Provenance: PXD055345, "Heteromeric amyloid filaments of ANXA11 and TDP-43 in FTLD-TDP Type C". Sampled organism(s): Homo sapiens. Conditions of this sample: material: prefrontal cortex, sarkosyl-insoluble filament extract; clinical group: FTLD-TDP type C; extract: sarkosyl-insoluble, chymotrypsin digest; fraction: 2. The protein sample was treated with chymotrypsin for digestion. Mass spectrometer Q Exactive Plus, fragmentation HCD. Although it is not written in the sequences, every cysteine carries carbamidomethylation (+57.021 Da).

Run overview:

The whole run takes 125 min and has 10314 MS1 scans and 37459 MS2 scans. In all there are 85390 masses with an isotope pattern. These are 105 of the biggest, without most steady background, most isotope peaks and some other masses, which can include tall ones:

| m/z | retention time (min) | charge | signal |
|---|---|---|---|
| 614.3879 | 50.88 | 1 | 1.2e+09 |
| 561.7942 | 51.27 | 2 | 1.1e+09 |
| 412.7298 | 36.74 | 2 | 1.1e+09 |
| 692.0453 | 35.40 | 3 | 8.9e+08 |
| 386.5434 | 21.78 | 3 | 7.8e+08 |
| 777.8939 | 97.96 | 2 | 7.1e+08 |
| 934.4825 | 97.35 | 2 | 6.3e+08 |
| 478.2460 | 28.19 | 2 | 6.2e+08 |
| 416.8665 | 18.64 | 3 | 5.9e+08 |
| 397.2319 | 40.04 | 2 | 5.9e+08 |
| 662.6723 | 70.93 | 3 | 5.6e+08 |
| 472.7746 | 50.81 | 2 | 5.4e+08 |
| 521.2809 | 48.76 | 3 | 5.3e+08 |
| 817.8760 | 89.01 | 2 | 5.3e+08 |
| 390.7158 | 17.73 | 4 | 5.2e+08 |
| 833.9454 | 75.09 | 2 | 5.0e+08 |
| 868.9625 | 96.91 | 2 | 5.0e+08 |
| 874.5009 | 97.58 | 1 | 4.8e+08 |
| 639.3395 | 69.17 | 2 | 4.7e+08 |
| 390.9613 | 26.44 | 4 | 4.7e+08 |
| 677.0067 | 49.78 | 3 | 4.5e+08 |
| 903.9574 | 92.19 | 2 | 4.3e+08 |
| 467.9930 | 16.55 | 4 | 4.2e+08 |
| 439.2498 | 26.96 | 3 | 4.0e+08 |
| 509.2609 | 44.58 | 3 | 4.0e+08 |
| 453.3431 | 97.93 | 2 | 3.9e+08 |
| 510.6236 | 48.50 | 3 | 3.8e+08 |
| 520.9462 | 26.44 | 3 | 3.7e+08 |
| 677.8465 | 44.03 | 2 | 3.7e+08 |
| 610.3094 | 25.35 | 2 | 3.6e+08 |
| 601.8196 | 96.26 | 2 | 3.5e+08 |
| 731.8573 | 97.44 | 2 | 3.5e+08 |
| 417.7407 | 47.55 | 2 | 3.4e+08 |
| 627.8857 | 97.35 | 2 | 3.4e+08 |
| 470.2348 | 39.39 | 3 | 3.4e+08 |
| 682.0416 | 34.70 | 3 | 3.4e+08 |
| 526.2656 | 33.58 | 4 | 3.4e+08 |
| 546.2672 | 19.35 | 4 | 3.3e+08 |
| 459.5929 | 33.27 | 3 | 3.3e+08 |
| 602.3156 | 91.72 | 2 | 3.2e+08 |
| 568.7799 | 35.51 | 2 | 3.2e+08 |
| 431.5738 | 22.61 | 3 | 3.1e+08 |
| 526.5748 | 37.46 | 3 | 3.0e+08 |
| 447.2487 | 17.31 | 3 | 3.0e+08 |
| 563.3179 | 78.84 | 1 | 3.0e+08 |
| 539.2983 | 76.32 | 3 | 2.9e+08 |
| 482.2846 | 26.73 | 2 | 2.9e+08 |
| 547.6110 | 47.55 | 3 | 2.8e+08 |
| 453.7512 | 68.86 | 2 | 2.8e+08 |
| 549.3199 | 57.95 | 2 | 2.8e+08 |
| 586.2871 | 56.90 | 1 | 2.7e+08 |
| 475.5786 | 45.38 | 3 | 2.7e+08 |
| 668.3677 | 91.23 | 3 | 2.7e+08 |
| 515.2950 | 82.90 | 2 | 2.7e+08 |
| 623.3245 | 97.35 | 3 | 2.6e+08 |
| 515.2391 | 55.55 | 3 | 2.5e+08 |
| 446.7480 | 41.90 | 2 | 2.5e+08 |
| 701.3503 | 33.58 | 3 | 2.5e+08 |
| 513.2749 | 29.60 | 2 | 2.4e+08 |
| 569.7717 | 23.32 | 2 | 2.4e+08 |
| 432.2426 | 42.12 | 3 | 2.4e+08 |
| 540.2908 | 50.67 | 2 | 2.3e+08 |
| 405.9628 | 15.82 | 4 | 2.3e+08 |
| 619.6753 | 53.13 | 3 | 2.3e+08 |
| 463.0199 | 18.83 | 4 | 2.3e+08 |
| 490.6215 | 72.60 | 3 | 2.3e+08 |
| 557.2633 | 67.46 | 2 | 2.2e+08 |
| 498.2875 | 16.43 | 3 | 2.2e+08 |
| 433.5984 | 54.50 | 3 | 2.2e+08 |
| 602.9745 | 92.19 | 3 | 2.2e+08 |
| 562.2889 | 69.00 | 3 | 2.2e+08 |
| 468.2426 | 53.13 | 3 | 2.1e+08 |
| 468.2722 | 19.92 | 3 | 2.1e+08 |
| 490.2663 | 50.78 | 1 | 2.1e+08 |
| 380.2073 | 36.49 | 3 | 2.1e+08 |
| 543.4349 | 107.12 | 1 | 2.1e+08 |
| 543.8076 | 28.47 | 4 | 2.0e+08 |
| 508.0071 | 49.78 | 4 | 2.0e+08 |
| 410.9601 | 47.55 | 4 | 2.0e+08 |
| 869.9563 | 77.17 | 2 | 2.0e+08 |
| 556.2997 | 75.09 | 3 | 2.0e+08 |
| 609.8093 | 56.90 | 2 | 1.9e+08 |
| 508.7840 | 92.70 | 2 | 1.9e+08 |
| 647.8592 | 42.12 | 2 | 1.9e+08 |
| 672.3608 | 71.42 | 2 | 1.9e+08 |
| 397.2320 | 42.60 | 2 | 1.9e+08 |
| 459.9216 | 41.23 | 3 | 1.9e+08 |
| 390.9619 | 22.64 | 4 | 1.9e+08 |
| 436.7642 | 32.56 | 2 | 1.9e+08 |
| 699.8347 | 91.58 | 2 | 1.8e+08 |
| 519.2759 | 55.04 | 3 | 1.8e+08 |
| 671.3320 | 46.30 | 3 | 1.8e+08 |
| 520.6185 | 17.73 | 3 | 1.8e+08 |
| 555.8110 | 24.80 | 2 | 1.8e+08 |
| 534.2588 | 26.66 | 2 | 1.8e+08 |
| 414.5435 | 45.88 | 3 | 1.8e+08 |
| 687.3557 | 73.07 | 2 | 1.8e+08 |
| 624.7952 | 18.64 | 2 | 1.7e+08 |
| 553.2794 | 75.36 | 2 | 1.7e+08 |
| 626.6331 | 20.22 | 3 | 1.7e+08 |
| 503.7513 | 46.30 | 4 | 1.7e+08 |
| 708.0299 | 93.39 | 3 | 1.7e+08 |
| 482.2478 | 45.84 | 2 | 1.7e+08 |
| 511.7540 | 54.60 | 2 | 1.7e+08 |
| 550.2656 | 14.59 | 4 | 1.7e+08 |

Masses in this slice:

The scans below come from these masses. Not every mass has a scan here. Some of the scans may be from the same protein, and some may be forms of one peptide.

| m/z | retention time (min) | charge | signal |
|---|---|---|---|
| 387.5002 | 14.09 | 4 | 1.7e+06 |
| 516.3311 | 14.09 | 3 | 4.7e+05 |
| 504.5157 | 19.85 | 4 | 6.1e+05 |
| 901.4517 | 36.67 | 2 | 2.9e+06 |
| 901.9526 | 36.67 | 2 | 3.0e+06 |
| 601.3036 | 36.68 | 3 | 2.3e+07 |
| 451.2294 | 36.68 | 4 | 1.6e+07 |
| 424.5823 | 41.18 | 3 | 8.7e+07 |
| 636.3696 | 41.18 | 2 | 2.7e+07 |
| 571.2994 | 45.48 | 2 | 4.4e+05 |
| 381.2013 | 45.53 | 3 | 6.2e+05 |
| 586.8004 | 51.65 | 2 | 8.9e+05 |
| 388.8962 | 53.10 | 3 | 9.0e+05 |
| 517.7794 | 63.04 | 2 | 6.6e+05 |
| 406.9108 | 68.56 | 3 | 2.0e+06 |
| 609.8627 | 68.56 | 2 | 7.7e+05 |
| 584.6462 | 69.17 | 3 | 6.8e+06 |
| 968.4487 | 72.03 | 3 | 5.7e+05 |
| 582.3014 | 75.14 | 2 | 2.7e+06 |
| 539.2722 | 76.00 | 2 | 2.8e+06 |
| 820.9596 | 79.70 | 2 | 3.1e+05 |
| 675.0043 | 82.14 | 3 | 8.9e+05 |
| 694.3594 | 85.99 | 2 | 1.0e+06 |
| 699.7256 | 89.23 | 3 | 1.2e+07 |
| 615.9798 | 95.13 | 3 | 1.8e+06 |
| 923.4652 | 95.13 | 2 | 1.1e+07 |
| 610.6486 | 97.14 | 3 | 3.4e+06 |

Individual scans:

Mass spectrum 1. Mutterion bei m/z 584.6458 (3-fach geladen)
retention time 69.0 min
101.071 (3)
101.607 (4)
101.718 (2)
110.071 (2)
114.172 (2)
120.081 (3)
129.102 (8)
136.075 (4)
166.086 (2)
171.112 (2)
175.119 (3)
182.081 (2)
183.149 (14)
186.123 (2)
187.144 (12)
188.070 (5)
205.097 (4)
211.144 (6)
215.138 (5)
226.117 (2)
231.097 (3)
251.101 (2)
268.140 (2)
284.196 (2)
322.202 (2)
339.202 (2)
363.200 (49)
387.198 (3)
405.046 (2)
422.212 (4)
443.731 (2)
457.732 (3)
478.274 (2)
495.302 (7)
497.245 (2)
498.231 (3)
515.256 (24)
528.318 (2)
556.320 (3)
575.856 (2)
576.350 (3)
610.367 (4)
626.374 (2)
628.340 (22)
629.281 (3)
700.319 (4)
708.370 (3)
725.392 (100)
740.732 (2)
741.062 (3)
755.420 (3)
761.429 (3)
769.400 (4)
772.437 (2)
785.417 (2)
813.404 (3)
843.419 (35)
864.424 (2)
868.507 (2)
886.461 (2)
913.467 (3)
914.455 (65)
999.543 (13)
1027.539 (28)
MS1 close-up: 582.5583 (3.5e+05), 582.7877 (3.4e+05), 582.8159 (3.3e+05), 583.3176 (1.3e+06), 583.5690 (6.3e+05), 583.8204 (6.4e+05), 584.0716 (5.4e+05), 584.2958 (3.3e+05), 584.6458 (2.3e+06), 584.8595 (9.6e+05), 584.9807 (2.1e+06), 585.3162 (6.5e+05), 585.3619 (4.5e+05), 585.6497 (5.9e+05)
Top candidate: TLIRDEDALPLQRPD (99%)
Explained peaks: 231.097 is y2 | 387.198 is y3 | 515.256 is y4 | 628.340 is y5 | 725.392 is y6 | 363.200 is y6++ | 769.400 is y13++ | 215.138 is b2 | 843.419 is b7 | 422.212 is b7++ | 914.455 is b8 | 457.732 is b8++ | 1027.539 is b9 | 497.245 is y4-H2O | 498.231 is y4-NH3 | 708.370 is y6-NH3 | 187.144 is a2 | 886.461 is a8 | 999.543 is a9 | 183.149 is internal LP-CO | 211.144 is internal LP | 339.202 is internal PLQ | 495.302 is internal PLQR | 101.071 is imm(Q)

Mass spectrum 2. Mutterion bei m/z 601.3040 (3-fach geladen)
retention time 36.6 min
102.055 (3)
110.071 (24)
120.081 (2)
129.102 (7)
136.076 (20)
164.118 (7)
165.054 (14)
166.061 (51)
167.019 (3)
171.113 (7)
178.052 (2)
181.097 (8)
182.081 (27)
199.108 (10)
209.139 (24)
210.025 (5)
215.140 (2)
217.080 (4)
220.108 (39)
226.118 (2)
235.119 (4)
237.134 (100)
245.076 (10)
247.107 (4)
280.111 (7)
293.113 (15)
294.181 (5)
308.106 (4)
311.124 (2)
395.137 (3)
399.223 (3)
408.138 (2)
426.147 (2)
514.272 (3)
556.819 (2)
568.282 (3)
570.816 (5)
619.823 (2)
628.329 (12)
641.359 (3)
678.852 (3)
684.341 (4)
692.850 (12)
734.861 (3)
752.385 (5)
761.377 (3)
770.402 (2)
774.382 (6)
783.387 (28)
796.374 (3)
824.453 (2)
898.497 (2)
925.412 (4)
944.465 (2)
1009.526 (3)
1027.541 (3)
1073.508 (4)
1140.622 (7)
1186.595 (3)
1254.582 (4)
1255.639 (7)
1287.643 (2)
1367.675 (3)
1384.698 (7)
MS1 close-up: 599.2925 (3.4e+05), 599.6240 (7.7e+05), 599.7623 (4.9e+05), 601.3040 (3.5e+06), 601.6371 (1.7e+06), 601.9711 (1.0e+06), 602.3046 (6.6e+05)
Top candidate: VHPTLSNKEKEIDEY (99%)
Explained peaks: 182.081 is y1 | 311.124 is y2 | 426.147 is y3 | 796.374 is y6 | 925.412 is y7 | 1254.582 is y10 | 1367.675 is y11 | 684.341 is y11++ | 734.861 is y12++ | 783.387 is y13++ | 568.282 is y14+++ | 237.134 is b2 | 293.113 is y2-H2O | 408.138 is y3-H2O | 774.382 is y13-H2O++ | 209.139 is a2 | 171.113 is internal PT-CO | 181.097 is internal PT-H2O | 199.108 is internal PT | 215.140 is internal TL | 217.080 is internal DE-CO | 235.119 is internal HP | 245.076 is internal DE | 399.223 is internal PTLS | 641.359 is internal PTLSNK | 102.055 is imm(E) | 110.071 is imm(H) | 136.076 is imm(Y)

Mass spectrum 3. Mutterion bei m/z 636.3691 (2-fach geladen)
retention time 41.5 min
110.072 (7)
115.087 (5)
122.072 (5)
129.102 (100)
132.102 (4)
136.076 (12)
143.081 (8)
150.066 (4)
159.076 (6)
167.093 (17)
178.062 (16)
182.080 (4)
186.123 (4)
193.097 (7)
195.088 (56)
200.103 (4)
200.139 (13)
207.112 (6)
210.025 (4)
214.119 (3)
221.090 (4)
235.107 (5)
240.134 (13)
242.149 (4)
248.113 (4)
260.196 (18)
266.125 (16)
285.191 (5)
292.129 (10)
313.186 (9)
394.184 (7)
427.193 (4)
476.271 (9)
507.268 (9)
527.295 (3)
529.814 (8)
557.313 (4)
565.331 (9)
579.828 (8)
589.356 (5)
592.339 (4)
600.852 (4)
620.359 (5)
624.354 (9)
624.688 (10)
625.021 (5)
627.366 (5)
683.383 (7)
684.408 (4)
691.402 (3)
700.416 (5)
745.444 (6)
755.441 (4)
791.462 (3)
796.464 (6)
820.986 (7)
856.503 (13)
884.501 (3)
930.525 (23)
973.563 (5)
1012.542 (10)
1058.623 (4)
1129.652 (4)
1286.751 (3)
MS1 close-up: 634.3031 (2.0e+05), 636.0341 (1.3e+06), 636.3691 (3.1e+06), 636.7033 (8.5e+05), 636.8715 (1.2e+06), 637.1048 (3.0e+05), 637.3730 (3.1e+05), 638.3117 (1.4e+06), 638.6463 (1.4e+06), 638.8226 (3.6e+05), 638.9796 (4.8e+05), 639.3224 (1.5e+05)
Top candidate: AAAKGQGVLSEKL (99%)
Explained peaks: 132.102 is y1 | 260.196 is y2 | 476.271 is y4 | 589.356 is y5 | 745.444 is y7 | 930.525 is y9 | 1058.623 is y10 | 529.814 is y10++ | 1129.652 is y11 | 565.331 is y11++ | 600.852 is y12++ | 143.081 is b2 | 214.119 is b3 | 527.295 is b6 | 683.383 is b8 | 796.464 is b9 | 1012.542 is b11 | 592.339 is y12-NH3++ | 115.087 is a2 | 186.123 is a3 | 627.366 is p-H2O++

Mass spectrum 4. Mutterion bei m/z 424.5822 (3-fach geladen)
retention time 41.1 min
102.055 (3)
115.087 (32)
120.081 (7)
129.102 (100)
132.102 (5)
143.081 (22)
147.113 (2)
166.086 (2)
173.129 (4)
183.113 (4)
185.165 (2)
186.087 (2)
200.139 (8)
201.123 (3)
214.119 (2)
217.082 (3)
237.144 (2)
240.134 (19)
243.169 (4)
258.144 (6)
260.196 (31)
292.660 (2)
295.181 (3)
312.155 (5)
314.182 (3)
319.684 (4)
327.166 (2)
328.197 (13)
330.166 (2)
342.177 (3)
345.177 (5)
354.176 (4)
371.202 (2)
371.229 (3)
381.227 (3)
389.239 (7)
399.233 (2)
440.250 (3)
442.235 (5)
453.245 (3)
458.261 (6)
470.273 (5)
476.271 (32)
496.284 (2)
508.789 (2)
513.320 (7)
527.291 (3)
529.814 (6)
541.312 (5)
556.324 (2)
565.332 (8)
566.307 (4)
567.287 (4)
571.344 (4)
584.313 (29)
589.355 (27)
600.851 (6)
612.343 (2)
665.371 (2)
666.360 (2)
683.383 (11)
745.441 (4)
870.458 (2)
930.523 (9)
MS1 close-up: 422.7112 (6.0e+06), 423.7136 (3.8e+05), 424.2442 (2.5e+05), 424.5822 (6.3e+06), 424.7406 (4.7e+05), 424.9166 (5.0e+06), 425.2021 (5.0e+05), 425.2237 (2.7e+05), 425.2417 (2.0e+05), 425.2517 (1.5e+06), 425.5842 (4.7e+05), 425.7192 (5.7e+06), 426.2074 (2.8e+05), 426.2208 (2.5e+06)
The same neutral mass as scan 3, in a different charge state and at about the same time. The peaks in common include that scan's y2, y4, y5, y7, y9, y10++, y11++ and y12++.
Top candidate: AAAKGQGVLSEKL (99%)
Explained peaks: 132.102 is y1 | 260.196 is y2 | 389.239 is y3 | 476.271 is y4 | 589.355 is y5 | 295.181 is y5++ | 745.441 is y7 | 930.523 is y9 | 529.814 is y10++ | 565.332 is y11++ | 600.851 is y12++ | 143.081 is b2 | 214.119 is b3 | 399.233 is b5 | 527.291 is b6 | 584.313 is b7 | 292.660 is b7++ | 683.383 is b8 | 243.169 is y2-NH3 | 371.229 is y3-H2O | 458.261 is y4-H2O | 571.344 is y5-H2O | 556.324 is y11-H2O++ | 381.227 is b5-H2O | 566.307 is b7-H2O | 567.287 is b7-NH3 | 665.371 is b8-H2O | 666.360 is b8-NH3 | 115.087 is a2 | 173.129 is internal LS-CO | 183.113 is internal LS-H2O | 186.087 is internal GQ | 200.139 is internal AK | 201.123 is internal LS | 217.082 is internal SE | 240.134 is internal EK-H2O | 258.144 is internal EK | 312.155 is internal LSE-H2O | 314.182 is internal KGQ | 327.166 is internal SEK-H2O | 328.197 is internal AAKG | 330.166 is internal LSE | 342.177 is internal GQGV | 345.177 is internal SEK | 371.202 is internal KGQG | 102.055 is imm(E)

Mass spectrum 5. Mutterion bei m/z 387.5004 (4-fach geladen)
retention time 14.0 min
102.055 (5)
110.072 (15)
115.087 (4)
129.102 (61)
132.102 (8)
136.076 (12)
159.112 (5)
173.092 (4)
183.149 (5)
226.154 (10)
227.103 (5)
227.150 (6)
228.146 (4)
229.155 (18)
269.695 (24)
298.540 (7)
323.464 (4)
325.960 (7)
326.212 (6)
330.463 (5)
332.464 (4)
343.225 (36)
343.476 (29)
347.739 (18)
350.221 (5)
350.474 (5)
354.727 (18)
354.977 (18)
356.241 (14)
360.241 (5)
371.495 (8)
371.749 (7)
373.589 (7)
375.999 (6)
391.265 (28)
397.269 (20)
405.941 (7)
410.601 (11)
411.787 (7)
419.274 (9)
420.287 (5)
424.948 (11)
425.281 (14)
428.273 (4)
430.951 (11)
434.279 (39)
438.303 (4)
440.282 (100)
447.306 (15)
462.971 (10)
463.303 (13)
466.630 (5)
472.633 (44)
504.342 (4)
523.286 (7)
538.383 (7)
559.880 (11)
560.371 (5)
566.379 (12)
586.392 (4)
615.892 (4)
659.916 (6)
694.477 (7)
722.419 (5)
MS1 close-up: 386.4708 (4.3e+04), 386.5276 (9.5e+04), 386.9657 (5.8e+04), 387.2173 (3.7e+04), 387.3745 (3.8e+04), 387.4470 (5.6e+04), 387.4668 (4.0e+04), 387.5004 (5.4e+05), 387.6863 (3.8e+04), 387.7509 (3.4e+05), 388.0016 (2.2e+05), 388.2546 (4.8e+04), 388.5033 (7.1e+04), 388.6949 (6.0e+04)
Top candidate: RAKPIKKAPKAEPL (99%)
Explained peaks: 132.102 is y1 | 229.155 is y2 | 228.146 is b2 | 356.241 is b3 | 227.150 is b4++ | 566.379 is b5 | 694.477 is b6 | 347.739 is b6++ | 411.787 is b7++ | 447.306 is b8++ | 298.540 is b8+++ | 559.880 is b10++ | 373.589 is b10+++ | 397.269 is b11+++ | 659.916 is b12++ | 440.282 is b12+++ | 472.633 is b13+++ | 438.303 is b8-H2O++ | 586.392 is b11-H2O++ | 538.383 is a5 | 523.286 is internal PKAEP | 102.055 is imm(E)

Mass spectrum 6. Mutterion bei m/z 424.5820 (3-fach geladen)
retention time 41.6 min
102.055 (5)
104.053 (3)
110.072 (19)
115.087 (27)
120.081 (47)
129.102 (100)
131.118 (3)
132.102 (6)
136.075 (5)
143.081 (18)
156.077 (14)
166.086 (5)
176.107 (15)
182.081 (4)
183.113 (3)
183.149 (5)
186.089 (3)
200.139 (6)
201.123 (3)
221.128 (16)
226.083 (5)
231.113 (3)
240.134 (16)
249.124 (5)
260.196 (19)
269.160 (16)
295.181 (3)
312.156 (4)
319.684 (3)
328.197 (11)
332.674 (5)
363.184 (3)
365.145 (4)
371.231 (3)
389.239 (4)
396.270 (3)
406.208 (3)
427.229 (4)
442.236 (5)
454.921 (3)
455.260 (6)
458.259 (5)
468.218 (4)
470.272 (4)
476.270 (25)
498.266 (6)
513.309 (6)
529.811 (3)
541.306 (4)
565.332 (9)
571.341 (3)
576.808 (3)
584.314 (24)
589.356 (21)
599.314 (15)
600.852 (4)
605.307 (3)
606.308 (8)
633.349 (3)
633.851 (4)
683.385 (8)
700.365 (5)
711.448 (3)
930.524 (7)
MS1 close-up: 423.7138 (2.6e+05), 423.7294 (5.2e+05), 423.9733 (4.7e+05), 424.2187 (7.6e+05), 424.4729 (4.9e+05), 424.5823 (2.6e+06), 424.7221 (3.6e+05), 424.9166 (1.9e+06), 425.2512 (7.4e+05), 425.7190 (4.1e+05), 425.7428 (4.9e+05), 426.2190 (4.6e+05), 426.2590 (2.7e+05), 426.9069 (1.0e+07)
The same neutral mass as scan 3, at another charge and at about the same time. Recurring here: scan 3's y1, y2, y4, y5, y9, y10++, y11++ and y12++.
Top candidate: AAAKGQGVLSEKL (99%)
Explained peaks: 132.102 is y1 | 260.196 is y2 | 389.239 is y3 | 476.270 is y4 | 589.356 is y5 | 295.181 is y5++ | 930.524 is y9 | 529.811 is y10++ | 565.332 is y11++ | 600.852 is y12++ | 143.081 is b2 | 584.314 is b7 | 683.385 is b8 | 371.231 is y3-H2O | 458.259 is y4-H2O | 571.341 is y5-H2O | 498.266 is b11-NH3++ | 115.087 is a2 | 328.197 is internal AAKG | 102.055 is imm(E)

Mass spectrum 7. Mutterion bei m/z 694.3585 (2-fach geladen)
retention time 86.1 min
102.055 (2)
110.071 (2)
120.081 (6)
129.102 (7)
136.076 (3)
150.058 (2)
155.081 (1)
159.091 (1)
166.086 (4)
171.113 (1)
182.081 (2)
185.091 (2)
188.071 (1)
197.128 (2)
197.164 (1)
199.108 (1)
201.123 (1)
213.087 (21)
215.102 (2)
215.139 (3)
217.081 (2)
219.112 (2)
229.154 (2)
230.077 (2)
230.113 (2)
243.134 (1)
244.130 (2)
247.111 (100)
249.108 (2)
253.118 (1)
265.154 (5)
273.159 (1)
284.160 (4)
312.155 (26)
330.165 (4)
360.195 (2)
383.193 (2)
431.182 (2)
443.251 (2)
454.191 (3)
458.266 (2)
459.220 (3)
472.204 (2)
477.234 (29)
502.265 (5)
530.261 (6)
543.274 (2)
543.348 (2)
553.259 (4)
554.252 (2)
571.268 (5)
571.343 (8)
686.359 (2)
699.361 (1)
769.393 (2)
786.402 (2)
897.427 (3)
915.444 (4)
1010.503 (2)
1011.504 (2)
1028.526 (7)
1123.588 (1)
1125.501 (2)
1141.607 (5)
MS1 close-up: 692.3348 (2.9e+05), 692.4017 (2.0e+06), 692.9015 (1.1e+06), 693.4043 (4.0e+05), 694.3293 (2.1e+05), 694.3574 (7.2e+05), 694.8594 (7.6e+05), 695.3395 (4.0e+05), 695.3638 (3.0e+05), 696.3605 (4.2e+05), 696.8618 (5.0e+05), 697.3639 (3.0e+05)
Top candidate: ELDNVKSEIIPM (99%)
Explained peaks: 150.058 is y1 | 247.111 is y2 | 360.195 is y3 | 243.134 is b2 | 472.204 is b4 | 571.268 is b5 | 699.361 is b6 | 786.402 is b7 | 915.444 is b8 | 1028.526 is b9 | 1141.607 is b10 | 454.191 is b4-H2O | 553.259 is b5-H2O | 554.252 is b5-NH3 | 897.427 is b8-H2O | 1010.503 is b9-H2O | 1011.504 is b9-NH3 | 1123.588 is b10-H2O | 102.055 is a1 | 215.139 is a2 | 330.165 is a3 | 543.274 is a5 | 217.081 is internal SE | 230.077 is internal DN | 443.251 is internal SEII

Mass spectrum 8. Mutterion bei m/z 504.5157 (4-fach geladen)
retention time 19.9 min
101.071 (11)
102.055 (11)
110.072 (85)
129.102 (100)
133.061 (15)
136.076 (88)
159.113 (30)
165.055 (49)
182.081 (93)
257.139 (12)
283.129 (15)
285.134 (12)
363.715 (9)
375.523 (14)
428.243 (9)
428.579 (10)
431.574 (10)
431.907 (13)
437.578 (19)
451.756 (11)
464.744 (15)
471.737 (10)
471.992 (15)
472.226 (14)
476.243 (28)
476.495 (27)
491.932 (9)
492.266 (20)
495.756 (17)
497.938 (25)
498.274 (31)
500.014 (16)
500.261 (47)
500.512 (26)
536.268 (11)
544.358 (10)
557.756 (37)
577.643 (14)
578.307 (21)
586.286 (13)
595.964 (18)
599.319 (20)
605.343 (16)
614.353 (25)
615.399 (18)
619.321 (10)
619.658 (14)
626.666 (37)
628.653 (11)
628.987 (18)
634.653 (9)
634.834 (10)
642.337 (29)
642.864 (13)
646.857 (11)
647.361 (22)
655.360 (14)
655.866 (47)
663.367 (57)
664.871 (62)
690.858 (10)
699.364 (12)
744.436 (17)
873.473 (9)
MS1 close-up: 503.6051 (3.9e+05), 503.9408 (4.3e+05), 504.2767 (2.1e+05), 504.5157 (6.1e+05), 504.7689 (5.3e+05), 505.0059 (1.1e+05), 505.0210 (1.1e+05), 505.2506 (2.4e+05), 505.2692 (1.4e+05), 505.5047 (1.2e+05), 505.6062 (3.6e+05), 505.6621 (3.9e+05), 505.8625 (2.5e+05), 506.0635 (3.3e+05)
Top candidate: HFSRAEQSKAEEAQRKL (99%)
Explained peaks: 544.358 is y4 | 615.399 is y5 | 744.436 is y6 | 873.473 is y7 | 577.643 is y15+++ | 626.666 is y16+++ | 285.134 is b2 | 472.226 is b8++ | 536.268 is b9++ | 628.653 is b16+++ | 363.715 is y6-H2O++ | 428.243 is y7-H2O++ | 257.139 is a2 | 500.014 is p-H2O++++ | 500.261 is p-NH3++++ | 101.071 is imm(Q) | 102.055 is imm(E) | 110.072 is imm(H) | 500.512 is p-NH3++++ 13C | 628.987 is b16+++ 13C

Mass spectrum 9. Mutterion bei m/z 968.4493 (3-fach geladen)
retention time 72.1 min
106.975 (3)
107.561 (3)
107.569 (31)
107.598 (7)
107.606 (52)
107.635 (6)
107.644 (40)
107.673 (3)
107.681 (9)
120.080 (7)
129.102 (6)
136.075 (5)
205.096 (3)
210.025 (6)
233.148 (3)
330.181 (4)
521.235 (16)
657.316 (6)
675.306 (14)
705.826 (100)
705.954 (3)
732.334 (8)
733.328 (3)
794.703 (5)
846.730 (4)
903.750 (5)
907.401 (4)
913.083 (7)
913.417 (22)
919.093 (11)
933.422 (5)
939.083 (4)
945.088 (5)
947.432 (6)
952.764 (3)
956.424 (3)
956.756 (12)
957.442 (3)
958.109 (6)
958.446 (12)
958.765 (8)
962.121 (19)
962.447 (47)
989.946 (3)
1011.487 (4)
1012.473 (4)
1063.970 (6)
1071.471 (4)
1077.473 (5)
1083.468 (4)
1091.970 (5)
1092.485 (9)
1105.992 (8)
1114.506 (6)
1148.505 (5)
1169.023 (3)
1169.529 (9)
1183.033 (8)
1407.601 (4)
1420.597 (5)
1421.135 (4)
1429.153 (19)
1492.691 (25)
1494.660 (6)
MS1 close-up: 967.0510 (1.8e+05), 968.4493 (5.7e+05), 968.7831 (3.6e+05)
Top candidate: none found

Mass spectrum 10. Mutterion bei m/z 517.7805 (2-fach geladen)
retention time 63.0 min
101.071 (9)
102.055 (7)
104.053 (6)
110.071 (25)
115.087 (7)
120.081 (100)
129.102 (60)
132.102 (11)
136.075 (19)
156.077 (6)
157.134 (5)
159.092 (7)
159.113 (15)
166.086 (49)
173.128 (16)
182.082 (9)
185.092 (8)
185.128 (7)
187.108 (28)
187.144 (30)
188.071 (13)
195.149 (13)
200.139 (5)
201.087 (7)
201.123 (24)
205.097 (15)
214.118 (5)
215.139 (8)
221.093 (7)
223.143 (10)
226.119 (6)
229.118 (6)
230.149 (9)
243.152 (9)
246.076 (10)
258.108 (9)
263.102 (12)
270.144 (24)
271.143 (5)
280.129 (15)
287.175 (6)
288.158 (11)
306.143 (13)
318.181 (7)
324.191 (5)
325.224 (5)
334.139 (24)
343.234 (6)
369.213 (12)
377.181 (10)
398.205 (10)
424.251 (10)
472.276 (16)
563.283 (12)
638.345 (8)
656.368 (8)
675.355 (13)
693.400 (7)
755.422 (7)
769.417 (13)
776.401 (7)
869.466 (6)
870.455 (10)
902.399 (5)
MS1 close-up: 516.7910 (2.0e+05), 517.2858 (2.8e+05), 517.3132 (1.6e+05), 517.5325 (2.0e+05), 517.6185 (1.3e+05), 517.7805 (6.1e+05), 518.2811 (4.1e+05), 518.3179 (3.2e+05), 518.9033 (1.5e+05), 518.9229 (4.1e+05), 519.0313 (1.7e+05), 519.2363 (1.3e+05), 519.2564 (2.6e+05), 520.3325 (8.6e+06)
Top candidate: TKIEPSVNF (99%)
Explained peaks: 166.086 is y1 | 280.129 is y2 | 563.283 is y5 | 230.149 is b2 | 343.234 is b3 | 472.276 is b4 | 656.368 is b6 | 755.422 is b7 | 869.466 is b8 | 263.102 is y2-NH3 | 325.224 is b3-H2O | 638.345 is b6-H2O | 369.213 is b7-H2O++ | 398.205 is internal PSVN | 102.055 is imm(E) | 120.081 is imm(F)

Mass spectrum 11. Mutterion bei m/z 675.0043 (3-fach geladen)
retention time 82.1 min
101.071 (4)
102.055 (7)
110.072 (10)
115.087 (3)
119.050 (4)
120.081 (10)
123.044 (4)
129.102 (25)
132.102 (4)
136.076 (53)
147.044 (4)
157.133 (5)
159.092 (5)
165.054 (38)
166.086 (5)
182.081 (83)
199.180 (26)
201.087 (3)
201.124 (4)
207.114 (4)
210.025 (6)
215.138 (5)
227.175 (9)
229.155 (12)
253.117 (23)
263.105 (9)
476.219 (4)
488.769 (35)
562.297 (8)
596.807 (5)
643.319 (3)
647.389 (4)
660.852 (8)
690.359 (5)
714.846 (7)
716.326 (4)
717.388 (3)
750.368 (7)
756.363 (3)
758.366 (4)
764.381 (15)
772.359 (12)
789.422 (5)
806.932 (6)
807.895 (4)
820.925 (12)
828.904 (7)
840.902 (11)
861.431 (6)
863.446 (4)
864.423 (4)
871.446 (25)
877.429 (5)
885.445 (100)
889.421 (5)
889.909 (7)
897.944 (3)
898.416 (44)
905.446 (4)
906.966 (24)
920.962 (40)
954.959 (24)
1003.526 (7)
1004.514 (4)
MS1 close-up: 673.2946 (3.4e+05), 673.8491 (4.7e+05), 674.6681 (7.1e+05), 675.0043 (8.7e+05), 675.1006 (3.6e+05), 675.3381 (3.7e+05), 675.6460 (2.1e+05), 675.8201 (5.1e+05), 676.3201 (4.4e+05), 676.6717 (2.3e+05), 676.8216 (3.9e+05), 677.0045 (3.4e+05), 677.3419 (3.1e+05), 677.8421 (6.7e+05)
Top candidate: ILDCVERNERLELEAY as its M+1 isotope (99%)
Explained peaks: 182.081 is y1 | 253.117 is y2 | 840.902 is y13++ | 898.416 is y14++ | 954.959 is y15++ | 227.175 is b2 | 643.319 is b10++ | 764.381 is b12++ | 820.925 is b13++ | 885.445 is b14++ | 920.962 is b15++ | 889.909 is y14-NH3++ | 199.180 is a2 | 201.087 is internal EA | 102.055 is imm(E) | 136.076 is imm(Y)

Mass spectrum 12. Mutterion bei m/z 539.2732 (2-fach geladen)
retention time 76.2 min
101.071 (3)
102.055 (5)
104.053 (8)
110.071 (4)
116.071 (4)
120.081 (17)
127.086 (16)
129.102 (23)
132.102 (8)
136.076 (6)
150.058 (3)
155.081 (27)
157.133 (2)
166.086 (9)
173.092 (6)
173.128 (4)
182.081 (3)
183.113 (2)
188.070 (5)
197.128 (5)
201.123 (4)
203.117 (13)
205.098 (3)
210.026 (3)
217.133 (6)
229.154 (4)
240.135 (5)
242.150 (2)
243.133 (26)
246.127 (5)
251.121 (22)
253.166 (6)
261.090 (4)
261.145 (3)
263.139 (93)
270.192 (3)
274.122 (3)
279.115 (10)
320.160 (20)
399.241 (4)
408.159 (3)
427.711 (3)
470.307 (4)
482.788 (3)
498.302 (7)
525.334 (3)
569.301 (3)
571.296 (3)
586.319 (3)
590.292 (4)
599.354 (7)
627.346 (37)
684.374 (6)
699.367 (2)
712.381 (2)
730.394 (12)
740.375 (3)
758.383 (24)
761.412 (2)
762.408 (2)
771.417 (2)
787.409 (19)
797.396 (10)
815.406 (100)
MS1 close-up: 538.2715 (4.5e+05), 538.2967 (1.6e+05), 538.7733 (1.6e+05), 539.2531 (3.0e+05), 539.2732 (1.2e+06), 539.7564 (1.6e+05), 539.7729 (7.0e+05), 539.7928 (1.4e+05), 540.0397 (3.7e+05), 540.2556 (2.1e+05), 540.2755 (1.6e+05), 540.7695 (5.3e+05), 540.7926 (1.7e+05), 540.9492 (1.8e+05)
Top candidate: IREVEMGPF (99%)
Explained peaks: 166.086 is y1 | 263.139 is y2 | 320.160 is y3 | 270.192 is b2 | 498.302 is b4 | 627.346 is b5 | 758.383 is b6 | 815.406 is b7 | 253.166 is b2-NH3 | 740.375 is b6-H2O | 797.396 is b7-H2O | 470.307 is a4 | 599.354 is a5 | 730.394 is a6 | 787.409 is a7 | 127.086 is internal GP-CO | 155.081 is internal GP | 261.090 is internal EM | 102.055 is imm(E) | 104.053 is imm(M) | 120.081 is imm(F)

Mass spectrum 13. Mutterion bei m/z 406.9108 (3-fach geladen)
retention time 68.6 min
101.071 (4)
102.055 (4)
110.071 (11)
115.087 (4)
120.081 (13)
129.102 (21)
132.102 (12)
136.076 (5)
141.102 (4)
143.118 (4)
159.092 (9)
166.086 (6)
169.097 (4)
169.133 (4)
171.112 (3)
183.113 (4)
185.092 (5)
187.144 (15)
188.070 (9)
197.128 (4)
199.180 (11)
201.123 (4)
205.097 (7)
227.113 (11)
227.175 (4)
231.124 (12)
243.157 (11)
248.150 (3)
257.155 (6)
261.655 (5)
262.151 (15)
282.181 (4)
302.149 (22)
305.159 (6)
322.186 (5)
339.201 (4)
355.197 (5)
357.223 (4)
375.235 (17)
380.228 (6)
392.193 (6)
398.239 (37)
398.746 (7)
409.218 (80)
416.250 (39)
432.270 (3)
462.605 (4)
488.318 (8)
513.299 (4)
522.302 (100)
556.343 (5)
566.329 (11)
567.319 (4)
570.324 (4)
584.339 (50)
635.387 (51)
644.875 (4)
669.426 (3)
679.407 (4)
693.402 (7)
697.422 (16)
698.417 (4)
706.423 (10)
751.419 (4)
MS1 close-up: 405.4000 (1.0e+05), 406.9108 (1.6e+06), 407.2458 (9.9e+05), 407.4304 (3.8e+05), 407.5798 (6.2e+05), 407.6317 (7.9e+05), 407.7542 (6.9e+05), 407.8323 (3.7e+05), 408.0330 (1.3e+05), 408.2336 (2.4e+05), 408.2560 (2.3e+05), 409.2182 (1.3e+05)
Top candidate: KTVSPALISRF (99%)
Explained peaks: 166.086 is y1 | 322.186 is y2 | 409.218 is y3 | 522.302 is y4 | 261.655 is y4++ | 635.387 is y5 | 706.423 is y6 | 416.250 is b4 | 513.299 is b5 | 257.155 is b5++ | 584.339 is b6 | 697.422 is b7 | 305.159 is y2-NH3 | 392.193 is y3-NH3 | 398.239 is b4-H2O | 248.150 is b5-H2O++ | 566.329 is b6-H2O | 567.319 is b6-NH3 | 679.407 is b7-H2O | 556.343 is a6 | 669.426 is a7 | 141.102 is internal PA-CO | 169.097 is internal PA | 183.113 is internal TV-H2O | 185.092 is internal SP | 199.180 is internal LI-CO | 201.123 is internal TV | 227.175 is internal LI | 282.181 is internal PAL | 355.197 is internal VSPA | 357.223 is internal ISR | 120.081 is imm(F)

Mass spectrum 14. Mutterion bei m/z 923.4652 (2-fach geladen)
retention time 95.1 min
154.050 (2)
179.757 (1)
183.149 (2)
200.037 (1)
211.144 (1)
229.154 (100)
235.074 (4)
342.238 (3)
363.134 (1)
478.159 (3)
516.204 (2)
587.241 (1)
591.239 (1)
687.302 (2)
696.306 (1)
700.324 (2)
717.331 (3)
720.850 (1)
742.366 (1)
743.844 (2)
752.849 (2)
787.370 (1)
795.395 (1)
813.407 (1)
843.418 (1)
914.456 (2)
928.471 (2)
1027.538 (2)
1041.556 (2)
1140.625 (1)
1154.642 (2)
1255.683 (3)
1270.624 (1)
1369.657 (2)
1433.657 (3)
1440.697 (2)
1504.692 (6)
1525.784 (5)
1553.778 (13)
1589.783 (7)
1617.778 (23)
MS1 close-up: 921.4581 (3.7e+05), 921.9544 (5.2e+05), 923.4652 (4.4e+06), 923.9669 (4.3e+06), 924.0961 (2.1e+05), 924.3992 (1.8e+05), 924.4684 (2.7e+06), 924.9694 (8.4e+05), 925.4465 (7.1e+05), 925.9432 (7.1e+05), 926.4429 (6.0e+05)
Top candidate: SM(ox)QDLTLIRDEDALPL (99%)
Explained peaks: 229.154 is y2 | 342.238 is y3 | 928.471 is y8 | 1041.556 is y9 | 1154.642 is y10 | 1255.683 is y11 | 235.074 is b2 | 363.134 is b3 | 478.159 is b4 | 591.239 is b5 | 1433.657 is b12 | 717.331 is b12++ | 1504.692 is b13 | 752.849 is b13++ | 1617.778 is b14 | 211.144 is y2-H2O | 787.370 is b7-H2O | 1369.657 is b12-CH4SO | 1440.697 is b13-CH4SO | 743.844 is b13-H2O++ | 1553.778 is b14-CH4SO | 1589.783 is a14 | 914.456 is p-H2O++ | 516.204 is internal RDED

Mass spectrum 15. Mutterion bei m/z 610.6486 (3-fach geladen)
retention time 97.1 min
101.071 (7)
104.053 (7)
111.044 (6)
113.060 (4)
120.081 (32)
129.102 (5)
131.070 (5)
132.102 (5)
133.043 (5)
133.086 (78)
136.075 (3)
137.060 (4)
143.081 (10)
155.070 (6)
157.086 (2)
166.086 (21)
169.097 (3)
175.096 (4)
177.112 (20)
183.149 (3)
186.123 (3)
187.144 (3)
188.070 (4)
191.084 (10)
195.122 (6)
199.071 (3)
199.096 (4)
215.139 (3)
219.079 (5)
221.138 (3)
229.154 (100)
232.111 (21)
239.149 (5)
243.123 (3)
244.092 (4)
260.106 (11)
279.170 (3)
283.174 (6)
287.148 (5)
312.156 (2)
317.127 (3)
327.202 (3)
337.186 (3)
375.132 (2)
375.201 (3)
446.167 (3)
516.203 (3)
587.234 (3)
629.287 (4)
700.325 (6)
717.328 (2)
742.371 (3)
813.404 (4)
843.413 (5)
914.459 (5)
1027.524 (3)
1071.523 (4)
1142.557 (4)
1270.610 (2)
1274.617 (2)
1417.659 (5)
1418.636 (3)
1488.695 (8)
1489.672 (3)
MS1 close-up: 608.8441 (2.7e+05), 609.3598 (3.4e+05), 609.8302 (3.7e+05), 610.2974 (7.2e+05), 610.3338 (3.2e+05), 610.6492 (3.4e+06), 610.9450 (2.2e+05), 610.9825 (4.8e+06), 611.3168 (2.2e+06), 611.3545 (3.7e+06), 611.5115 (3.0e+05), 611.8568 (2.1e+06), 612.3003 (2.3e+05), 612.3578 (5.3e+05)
Relative to scan 14, this peptide measures about 15.99 Da lighter. Shared peaks include scan 14's y2. Moved by the same mass: that scan's b2 to 219.079, b12 to 1417.659, b13 to 1488.695.
Top candidate: SMQDLTLIRDEDALPL (90%)
Explained peaks: 132.102 is y1 | 229.154 is y2 | 219.079 is b2 | 1417.659 is b12 | 1488.695 is b13 | 700.325 is b12-H2O++ | 191.084 is a2 | 375.132 is internal MQD | 516.203 is internal RDED | 101.071 is imm(Q) | 104.053 is imm(M)

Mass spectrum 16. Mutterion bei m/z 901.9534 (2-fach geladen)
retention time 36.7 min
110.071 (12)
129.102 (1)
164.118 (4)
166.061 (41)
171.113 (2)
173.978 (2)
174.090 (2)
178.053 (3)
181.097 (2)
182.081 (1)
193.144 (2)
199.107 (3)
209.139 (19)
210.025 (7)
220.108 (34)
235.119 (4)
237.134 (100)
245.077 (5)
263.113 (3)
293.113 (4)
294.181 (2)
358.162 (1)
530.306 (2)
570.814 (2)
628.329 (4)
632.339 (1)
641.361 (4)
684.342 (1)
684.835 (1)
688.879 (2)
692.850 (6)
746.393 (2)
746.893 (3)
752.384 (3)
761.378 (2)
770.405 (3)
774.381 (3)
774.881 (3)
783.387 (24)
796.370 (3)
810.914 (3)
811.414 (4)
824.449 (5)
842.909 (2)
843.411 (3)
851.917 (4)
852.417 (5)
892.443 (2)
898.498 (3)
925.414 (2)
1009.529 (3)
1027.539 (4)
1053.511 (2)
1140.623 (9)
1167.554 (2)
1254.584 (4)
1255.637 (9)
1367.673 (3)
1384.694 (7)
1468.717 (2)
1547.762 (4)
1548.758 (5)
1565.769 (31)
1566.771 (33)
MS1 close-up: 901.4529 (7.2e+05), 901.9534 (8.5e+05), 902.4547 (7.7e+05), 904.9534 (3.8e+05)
Top candidate: VHPTLSNKEKEIDEY as its M+1 isotope (99%)
Explained peaks: 182.081 is y1 | 796.370 is y6 | 925.414 is y7 | 1053.511 is y8 | 1167.554 is y9 | 1254.584 is y10 | 1367.673 is y11 | 684.342 is y11++ | 1468.717 is y12 | 1565.769 is y13 | 783.387 is y13++ | 851.917 is y14++ | 237.134 is b2 | 632.339 is b11++ | 688.879 is b12++ | 746.393 is b13++ | 810.914 is b14++ | 293.113 is y2-H2O | 1547.762 is y13-H2O | 774.381 is y13-H2O++ | 774.881 is y13-NH3++ | 842.909 is y14-H2O++ | 843.411 is y14-NH3++ | 530.306 is b5-H2O | 209.139 is a2 | 892.443 is p-H2O++ | 171.113 is internal PT-CO | 181.097 is internal PT-H2O | 199.107 is internal PT | 235.119 is internal HP | 245.077 is internal DE | 358.162 is internal EID | 641.361 is internal PTLSNK | 110.071 is imm(H) | 746.893 is b13++ 13C | 811.414 is b14++ 13C | 852.417 is y14++ 13C | 1548.758 is y13-H2O 13C | 1566.771 is y13 13C

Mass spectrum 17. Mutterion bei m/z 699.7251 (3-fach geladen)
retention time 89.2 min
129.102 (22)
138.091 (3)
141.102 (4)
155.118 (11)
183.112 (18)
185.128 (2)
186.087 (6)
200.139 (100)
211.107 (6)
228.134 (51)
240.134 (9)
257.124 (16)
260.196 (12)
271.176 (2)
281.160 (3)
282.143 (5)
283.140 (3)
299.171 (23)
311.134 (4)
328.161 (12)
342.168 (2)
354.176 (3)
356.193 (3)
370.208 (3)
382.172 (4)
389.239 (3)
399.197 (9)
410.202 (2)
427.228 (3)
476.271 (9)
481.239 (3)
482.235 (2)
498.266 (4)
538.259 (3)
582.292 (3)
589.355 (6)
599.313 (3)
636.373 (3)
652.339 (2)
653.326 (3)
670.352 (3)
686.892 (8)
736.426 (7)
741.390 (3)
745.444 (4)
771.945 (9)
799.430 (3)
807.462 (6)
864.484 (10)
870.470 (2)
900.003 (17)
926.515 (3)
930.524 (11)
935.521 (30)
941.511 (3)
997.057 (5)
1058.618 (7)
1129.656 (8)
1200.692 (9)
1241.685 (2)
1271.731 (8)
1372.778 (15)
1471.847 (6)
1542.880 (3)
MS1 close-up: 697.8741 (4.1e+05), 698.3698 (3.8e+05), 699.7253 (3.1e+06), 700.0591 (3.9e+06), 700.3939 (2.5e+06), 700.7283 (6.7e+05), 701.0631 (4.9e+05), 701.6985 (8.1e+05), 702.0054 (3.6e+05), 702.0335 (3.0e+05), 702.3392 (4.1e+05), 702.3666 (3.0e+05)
Against scan 4, this peptide measures about 825.43 Da heavier. The peaks in common include that scan's y2, y3, y4, y5, y7 and y9.
Top candidate: NLAANAAVTAAAKGQGVLSEKL (99%)
Explained peaks: 260.196 is y2 | 389.239 is y3 | 476.271 is y4 | 589.355 is y5 | 745.444 is y7 | 930.524 is y9 | 1058.618 is y10 | 1129.656 is y11 | 1200.692 is y12 | 1271.731 is y13 | 636.373 is y13++ | 1372.778 is y14 | 686.892 is y14++ | 1471.847 is y15 | 736.426 is y15++ | 1542.880 is y16 | 771.945 is y16++ | 807.462 is y17++ | 864.484 is y18++ | 900.003 is y19++ | 935.521 is y20++ | 228.134 is b2 | 299.171 is b3 | 370.208 is b4 | 926.515 is y20-H2O++ | 211.107 is b2-NH3 | 281.160 is b3-H2O | 282.143 is b3-NH3 | 538.259 is b6-NH3 | 200.139 is a2 | 271.176 is a3 | 185.128 is internal LA | 186.087 is internal AN | 257.124 is internal AAN | 328.161 is internal AANA | 356.193 is internal NAAV

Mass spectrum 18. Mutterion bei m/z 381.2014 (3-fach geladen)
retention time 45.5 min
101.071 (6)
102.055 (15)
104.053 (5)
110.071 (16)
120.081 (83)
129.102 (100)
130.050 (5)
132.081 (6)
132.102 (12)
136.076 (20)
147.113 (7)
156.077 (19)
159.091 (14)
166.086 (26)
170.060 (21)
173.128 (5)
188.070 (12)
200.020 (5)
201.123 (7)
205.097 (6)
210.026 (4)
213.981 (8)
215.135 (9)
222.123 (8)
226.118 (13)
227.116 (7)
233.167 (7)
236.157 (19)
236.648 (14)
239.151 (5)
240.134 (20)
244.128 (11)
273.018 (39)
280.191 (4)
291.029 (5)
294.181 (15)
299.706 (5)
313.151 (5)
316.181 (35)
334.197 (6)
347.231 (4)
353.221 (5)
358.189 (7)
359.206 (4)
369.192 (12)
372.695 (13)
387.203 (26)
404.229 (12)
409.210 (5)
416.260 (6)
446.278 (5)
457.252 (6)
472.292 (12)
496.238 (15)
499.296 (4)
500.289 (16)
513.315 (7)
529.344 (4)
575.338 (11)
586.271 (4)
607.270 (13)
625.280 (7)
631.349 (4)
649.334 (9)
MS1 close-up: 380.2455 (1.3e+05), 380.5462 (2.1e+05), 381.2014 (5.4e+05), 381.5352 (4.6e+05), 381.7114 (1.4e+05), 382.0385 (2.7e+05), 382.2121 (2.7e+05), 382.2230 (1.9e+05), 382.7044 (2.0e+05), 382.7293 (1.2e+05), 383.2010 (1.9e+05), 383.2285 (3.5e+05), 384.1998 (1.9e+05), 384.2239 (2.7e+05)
Top candidate: QKFIESDKF (99%)
Explained peaks: 166.086 is y1 | 294.181 is y2 | 409.210 is y3 | 496.238 is y4 | 625.280 is y5 | 404.229 is b3 | 607.270 is y5-H2O | 239.151 is b2-H2O | 240.134 is b2-NH3 | 120.081 is b2-H2O++ | 387.203 is b3-NH3 | 499.296 is b4-H2O | 500.289 is b4-NH3 | 358.189 is b6-H2O++ | 101.071 is a1 | 102.055 is imm(E)

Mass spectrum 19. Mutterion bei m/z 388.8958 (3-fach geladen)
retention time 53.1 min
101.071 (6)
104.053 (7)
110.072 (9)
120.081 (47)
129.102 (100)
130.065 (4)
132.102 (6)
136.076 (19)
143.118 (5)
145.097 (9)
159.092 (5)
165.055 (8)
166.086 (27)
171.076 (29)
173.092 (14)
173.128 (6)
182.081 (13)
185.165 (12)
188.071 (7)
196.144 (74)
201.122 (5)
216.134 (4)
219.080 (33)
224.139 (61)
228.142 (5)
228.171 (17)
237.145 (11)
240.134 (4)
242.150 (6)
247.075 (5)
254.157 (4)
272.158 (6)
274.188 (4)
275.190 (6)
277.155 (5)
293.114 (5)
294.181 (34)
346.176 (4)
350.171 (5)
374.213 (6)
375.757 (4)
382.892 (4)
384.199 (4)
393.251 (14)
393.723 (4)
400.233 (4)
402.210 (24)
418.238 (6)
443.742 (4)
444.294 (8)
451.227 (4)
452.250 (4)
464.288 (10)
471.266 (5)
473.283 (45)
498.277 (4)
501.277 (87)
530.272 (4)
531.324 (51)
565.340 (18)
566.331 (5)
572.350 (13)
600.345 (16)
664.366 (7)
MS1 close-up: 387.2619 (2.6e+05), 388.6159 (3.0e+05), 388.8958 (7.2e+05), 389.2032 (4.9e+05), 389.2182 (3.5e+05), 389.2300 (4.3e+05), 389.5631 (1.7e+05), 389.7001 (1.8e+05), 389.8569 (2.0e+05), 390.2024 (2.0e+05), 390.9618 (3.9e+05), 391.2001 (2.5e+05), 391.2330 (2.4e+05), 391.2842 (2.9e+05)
Top candidate: ARSSVVTAVKF (99%)
Explained peaks: 166.086 is y1 | 294.181 is y2 | 393.251 is y3 | 464.288 is y4 | 565.340 is y5 | 228.142 is b2 | 402.210 is b4 | 501.277 is b5 | 600.345 is b6 | 277.155 is y2-NH3 | 384.199 is b4-H2O | 374.213 is a4 | 473.283 is a5 | 572.350 is a6 | 382.892 is p-H2O+++ | 272.158 is internal VTA | 120.081 is imm(F)

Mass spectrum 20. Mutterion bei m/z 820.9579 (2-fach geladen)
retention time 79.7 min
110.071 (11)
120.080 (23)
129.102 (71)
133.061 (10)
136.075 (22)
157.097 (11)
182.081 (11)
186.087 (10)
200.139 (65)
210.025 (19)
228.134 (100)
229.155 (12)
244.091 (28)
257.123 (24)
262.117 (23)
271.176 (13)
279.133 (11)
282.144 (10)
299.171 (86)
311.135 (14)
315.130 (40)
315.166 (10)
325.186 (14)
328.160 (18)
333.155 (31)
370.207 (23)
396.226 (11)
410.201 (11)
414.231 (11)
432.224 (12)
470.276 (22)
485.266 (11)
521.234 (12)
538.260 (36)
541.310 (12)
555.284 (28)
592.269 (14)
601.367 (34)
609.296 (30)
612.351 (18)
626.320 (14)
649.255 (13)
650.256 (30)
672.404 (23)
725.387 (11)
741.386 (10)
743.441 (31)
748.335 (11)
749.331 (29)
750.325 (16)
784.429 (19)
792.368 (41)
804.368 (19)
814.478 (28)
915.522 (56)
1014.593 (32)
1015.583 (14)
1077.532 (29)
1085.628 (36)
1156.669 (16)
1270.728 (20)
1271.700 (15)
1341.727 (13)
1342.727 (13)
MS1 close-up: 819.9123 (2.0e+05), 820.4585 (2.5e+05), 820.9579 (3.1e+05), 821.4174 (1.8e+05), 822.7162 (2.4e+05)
Top candidate: NLAANAAVTAAAKGQGVL as its M+1 isotope (99%)
Explained peaks: 601.367 is y6 | 672.404 is y7 | 743.441 is y8 | 814.478 is y9 | 915.522 is y10 | 1014.593 is y11 | 1085.628 is y12 | 1156.669 is y13 | 1341.727 is y15 | 228.134 is b2 | 299.171 is b3 | 370.207 is b4 | 555.284 is b6 | 626.320 is b7 | 725.387 is b8 | 282.144 is b3-NH3 | 538.260 is b6-NH3 | 609.296 is b7-NH3 | 200.139 is a2 | 271.176 is a3 | 129.102 is internal GV-CO | 157.097 is internal GV | 186.087 is internal AN | 257.123 is internal AAN | 315.166 is internal TAAA | 328.160 is internal AANA | 1342.727 is y15 13C

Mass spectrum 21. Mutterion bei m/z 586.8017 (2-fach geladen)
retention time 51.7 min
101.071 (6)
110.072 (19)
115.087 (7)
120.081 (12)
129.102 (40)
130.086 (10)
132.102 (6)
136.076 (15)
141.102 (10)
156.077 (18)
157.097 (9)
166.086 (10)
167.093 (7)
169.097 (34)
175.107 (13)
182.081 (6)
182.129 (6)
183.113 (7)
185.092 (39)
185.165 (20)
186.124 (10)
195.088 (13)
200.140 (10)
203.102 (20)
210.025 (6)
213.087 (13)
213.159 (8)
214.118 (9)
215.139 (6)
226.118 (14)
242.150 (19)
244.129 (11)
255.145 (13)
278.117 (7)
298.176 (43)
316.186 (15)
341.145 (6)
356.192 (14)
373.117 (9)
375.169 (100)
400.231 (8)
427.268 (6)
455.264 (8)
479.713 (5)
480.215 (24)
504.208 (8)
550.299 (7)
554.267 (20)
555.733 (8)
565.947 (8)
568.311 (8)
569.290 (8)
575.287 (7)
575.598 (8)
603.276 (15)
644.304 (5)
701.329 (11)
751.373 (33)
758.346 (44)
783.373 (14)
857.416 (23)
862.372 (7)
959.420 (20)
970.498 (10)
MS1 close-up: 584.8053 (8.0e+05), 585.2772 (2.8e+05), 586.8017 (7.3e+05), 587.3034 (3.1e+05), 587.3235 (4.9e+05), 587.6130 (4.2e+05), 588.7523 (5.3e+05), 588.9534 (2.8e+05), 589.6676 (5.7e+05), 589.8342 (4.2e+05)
Top candidate: TTLVGGPEYVH (99%)
Explained peaks: 156.077 is y1 | 255.145 is y2 | 644.304 is y5 | 701.329 is y6 | 758.346 is y7 | 857.416 is y8 | 970.498 is y9 | 203.102 is b2 | 316.186 is b3 | 185.092 is b2-H2O | 298.176 is b3-H2O | 175.107 is a2 | 214.118 is internal VGG | 341.145 is internal GGPE | 110.072 is imm(H) | 136.076 is imm(Y)

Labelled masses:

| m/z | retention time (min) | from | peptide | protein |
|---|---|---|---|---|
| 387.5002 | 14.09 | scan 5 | RAKPIKKAPKAEPL | REEP2 (or a close relative) |
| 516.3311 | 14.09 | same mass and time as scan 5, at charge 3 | RAKPIKKAPKAEPL | REEP2 (or a close relative) |
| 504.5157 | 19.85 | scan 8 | HFSRAEQSKAEEAQRKL | UBR2 |
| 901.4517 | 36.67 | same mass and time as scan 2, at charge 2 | VHPTLSNKEKEIDEY | REEP2 (or a close relative) |
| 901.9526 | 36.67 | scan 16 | VHPTLSNKEKEIDEY as its M+1 isotope | REEP2 (or a close relative) |
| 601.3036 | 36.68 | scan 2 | VHPTLSNKEKEIDEY | REEP2 (or a close relative) |
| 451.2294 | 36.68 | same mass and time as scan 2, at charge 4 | VHPTLSNKEKEIDEY | REEP2 (or a close relative) |
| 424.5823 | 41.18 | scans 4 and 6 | AAAKGQGVLSEKL | REEP2 |
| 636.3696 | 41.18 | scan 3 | AAAKGQGVLSEKL | REEP2 |
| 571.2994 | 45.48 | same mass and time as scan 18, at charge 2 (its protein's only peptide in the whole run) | QKFIESDKF | GRK2 (rests on one peptide) |
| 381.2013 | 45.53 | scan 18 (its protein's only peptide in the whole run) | QKFIESDKF | GRK2 (rests on one peptide) |
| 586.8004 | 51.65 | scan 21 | TTLVGGPEYVH | PPP2R1A |
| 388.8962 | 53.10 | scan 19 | ARSSVVTAVKF | CAND1 |
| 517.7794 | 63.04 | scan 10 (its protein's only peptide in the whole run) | TKIEPSVNF | LMAN2 (rests on one peptide) |
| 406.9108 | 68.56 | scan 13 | KTVSPALISRF | CAND1 |
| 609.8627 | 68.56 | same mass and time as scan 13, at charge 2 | KTVSPALISRF | CAND1 |
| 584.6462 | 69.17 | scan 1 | TLIRDEDALPLQRPD | REEP2 (or a close relative) |
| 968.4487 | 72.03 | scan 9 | unknown | - |
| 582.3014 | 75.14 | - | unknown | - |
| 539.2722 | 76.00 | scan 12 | IREVEMGPF | CAND1 (or a close relative) |
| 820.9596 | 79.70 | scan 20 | NLAANAAVTAAAKGQGVL as its M+1 isotope | REEP2 |
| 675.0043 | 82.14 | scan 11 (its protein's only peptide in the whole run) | ILDCVERNERLELEAY as its M+1 isotope | TERF2IP (rests on one peptide) |
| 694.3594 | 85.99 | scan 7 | ELDNVKSEIIPM | PPP2R1A |
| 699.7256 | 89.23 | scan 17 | NLAANAAVTAAAKGQGVLSEKL | REEP2 |
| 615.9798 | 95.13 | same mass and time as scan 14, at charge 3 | SM(ox)QDLTLIRDEDALPL | REEP2 (or a close relative) |
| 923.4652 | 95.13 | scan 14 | SM(ox)QDLTLIRDEDALPL | REEP2 (or a close relative) |
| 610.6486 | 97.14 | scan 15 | SMQDLTLIRDEDALPL | REEP2 (or a close relative) |

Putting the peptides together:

- Scans 1, 2, 3, 4, 5, 6, 14, 15, 16, 17 and 20: 7 peptides of Isoform 2 of Receptor expression-enhancing protein 2 (REEP2, Q9BRK0-2). These scans cover residues 92-106, 127-148, 152-171 and 221-234 of its 254 residues. 4 of the peptides could also come from a close relative.
- Scans 7 and 21: 2 peptides of Serine/threonine-protein phosphatase 2A 65 kDa regulatory subunit A alpha isoform (PPP2R1A, P30153). These scans cover residues 77-87 and 197-208 of its 589 residues.
- Scans 12, 13 and 19: 3 peptides of Cullin-associated NEDD8-dissociated protein 1 (CAND1, Q86VP6). These scans cover residues 373-383, 981-991 and 1063-1071 of its 1230 residues. 1 of the peptides could also come from a close relative.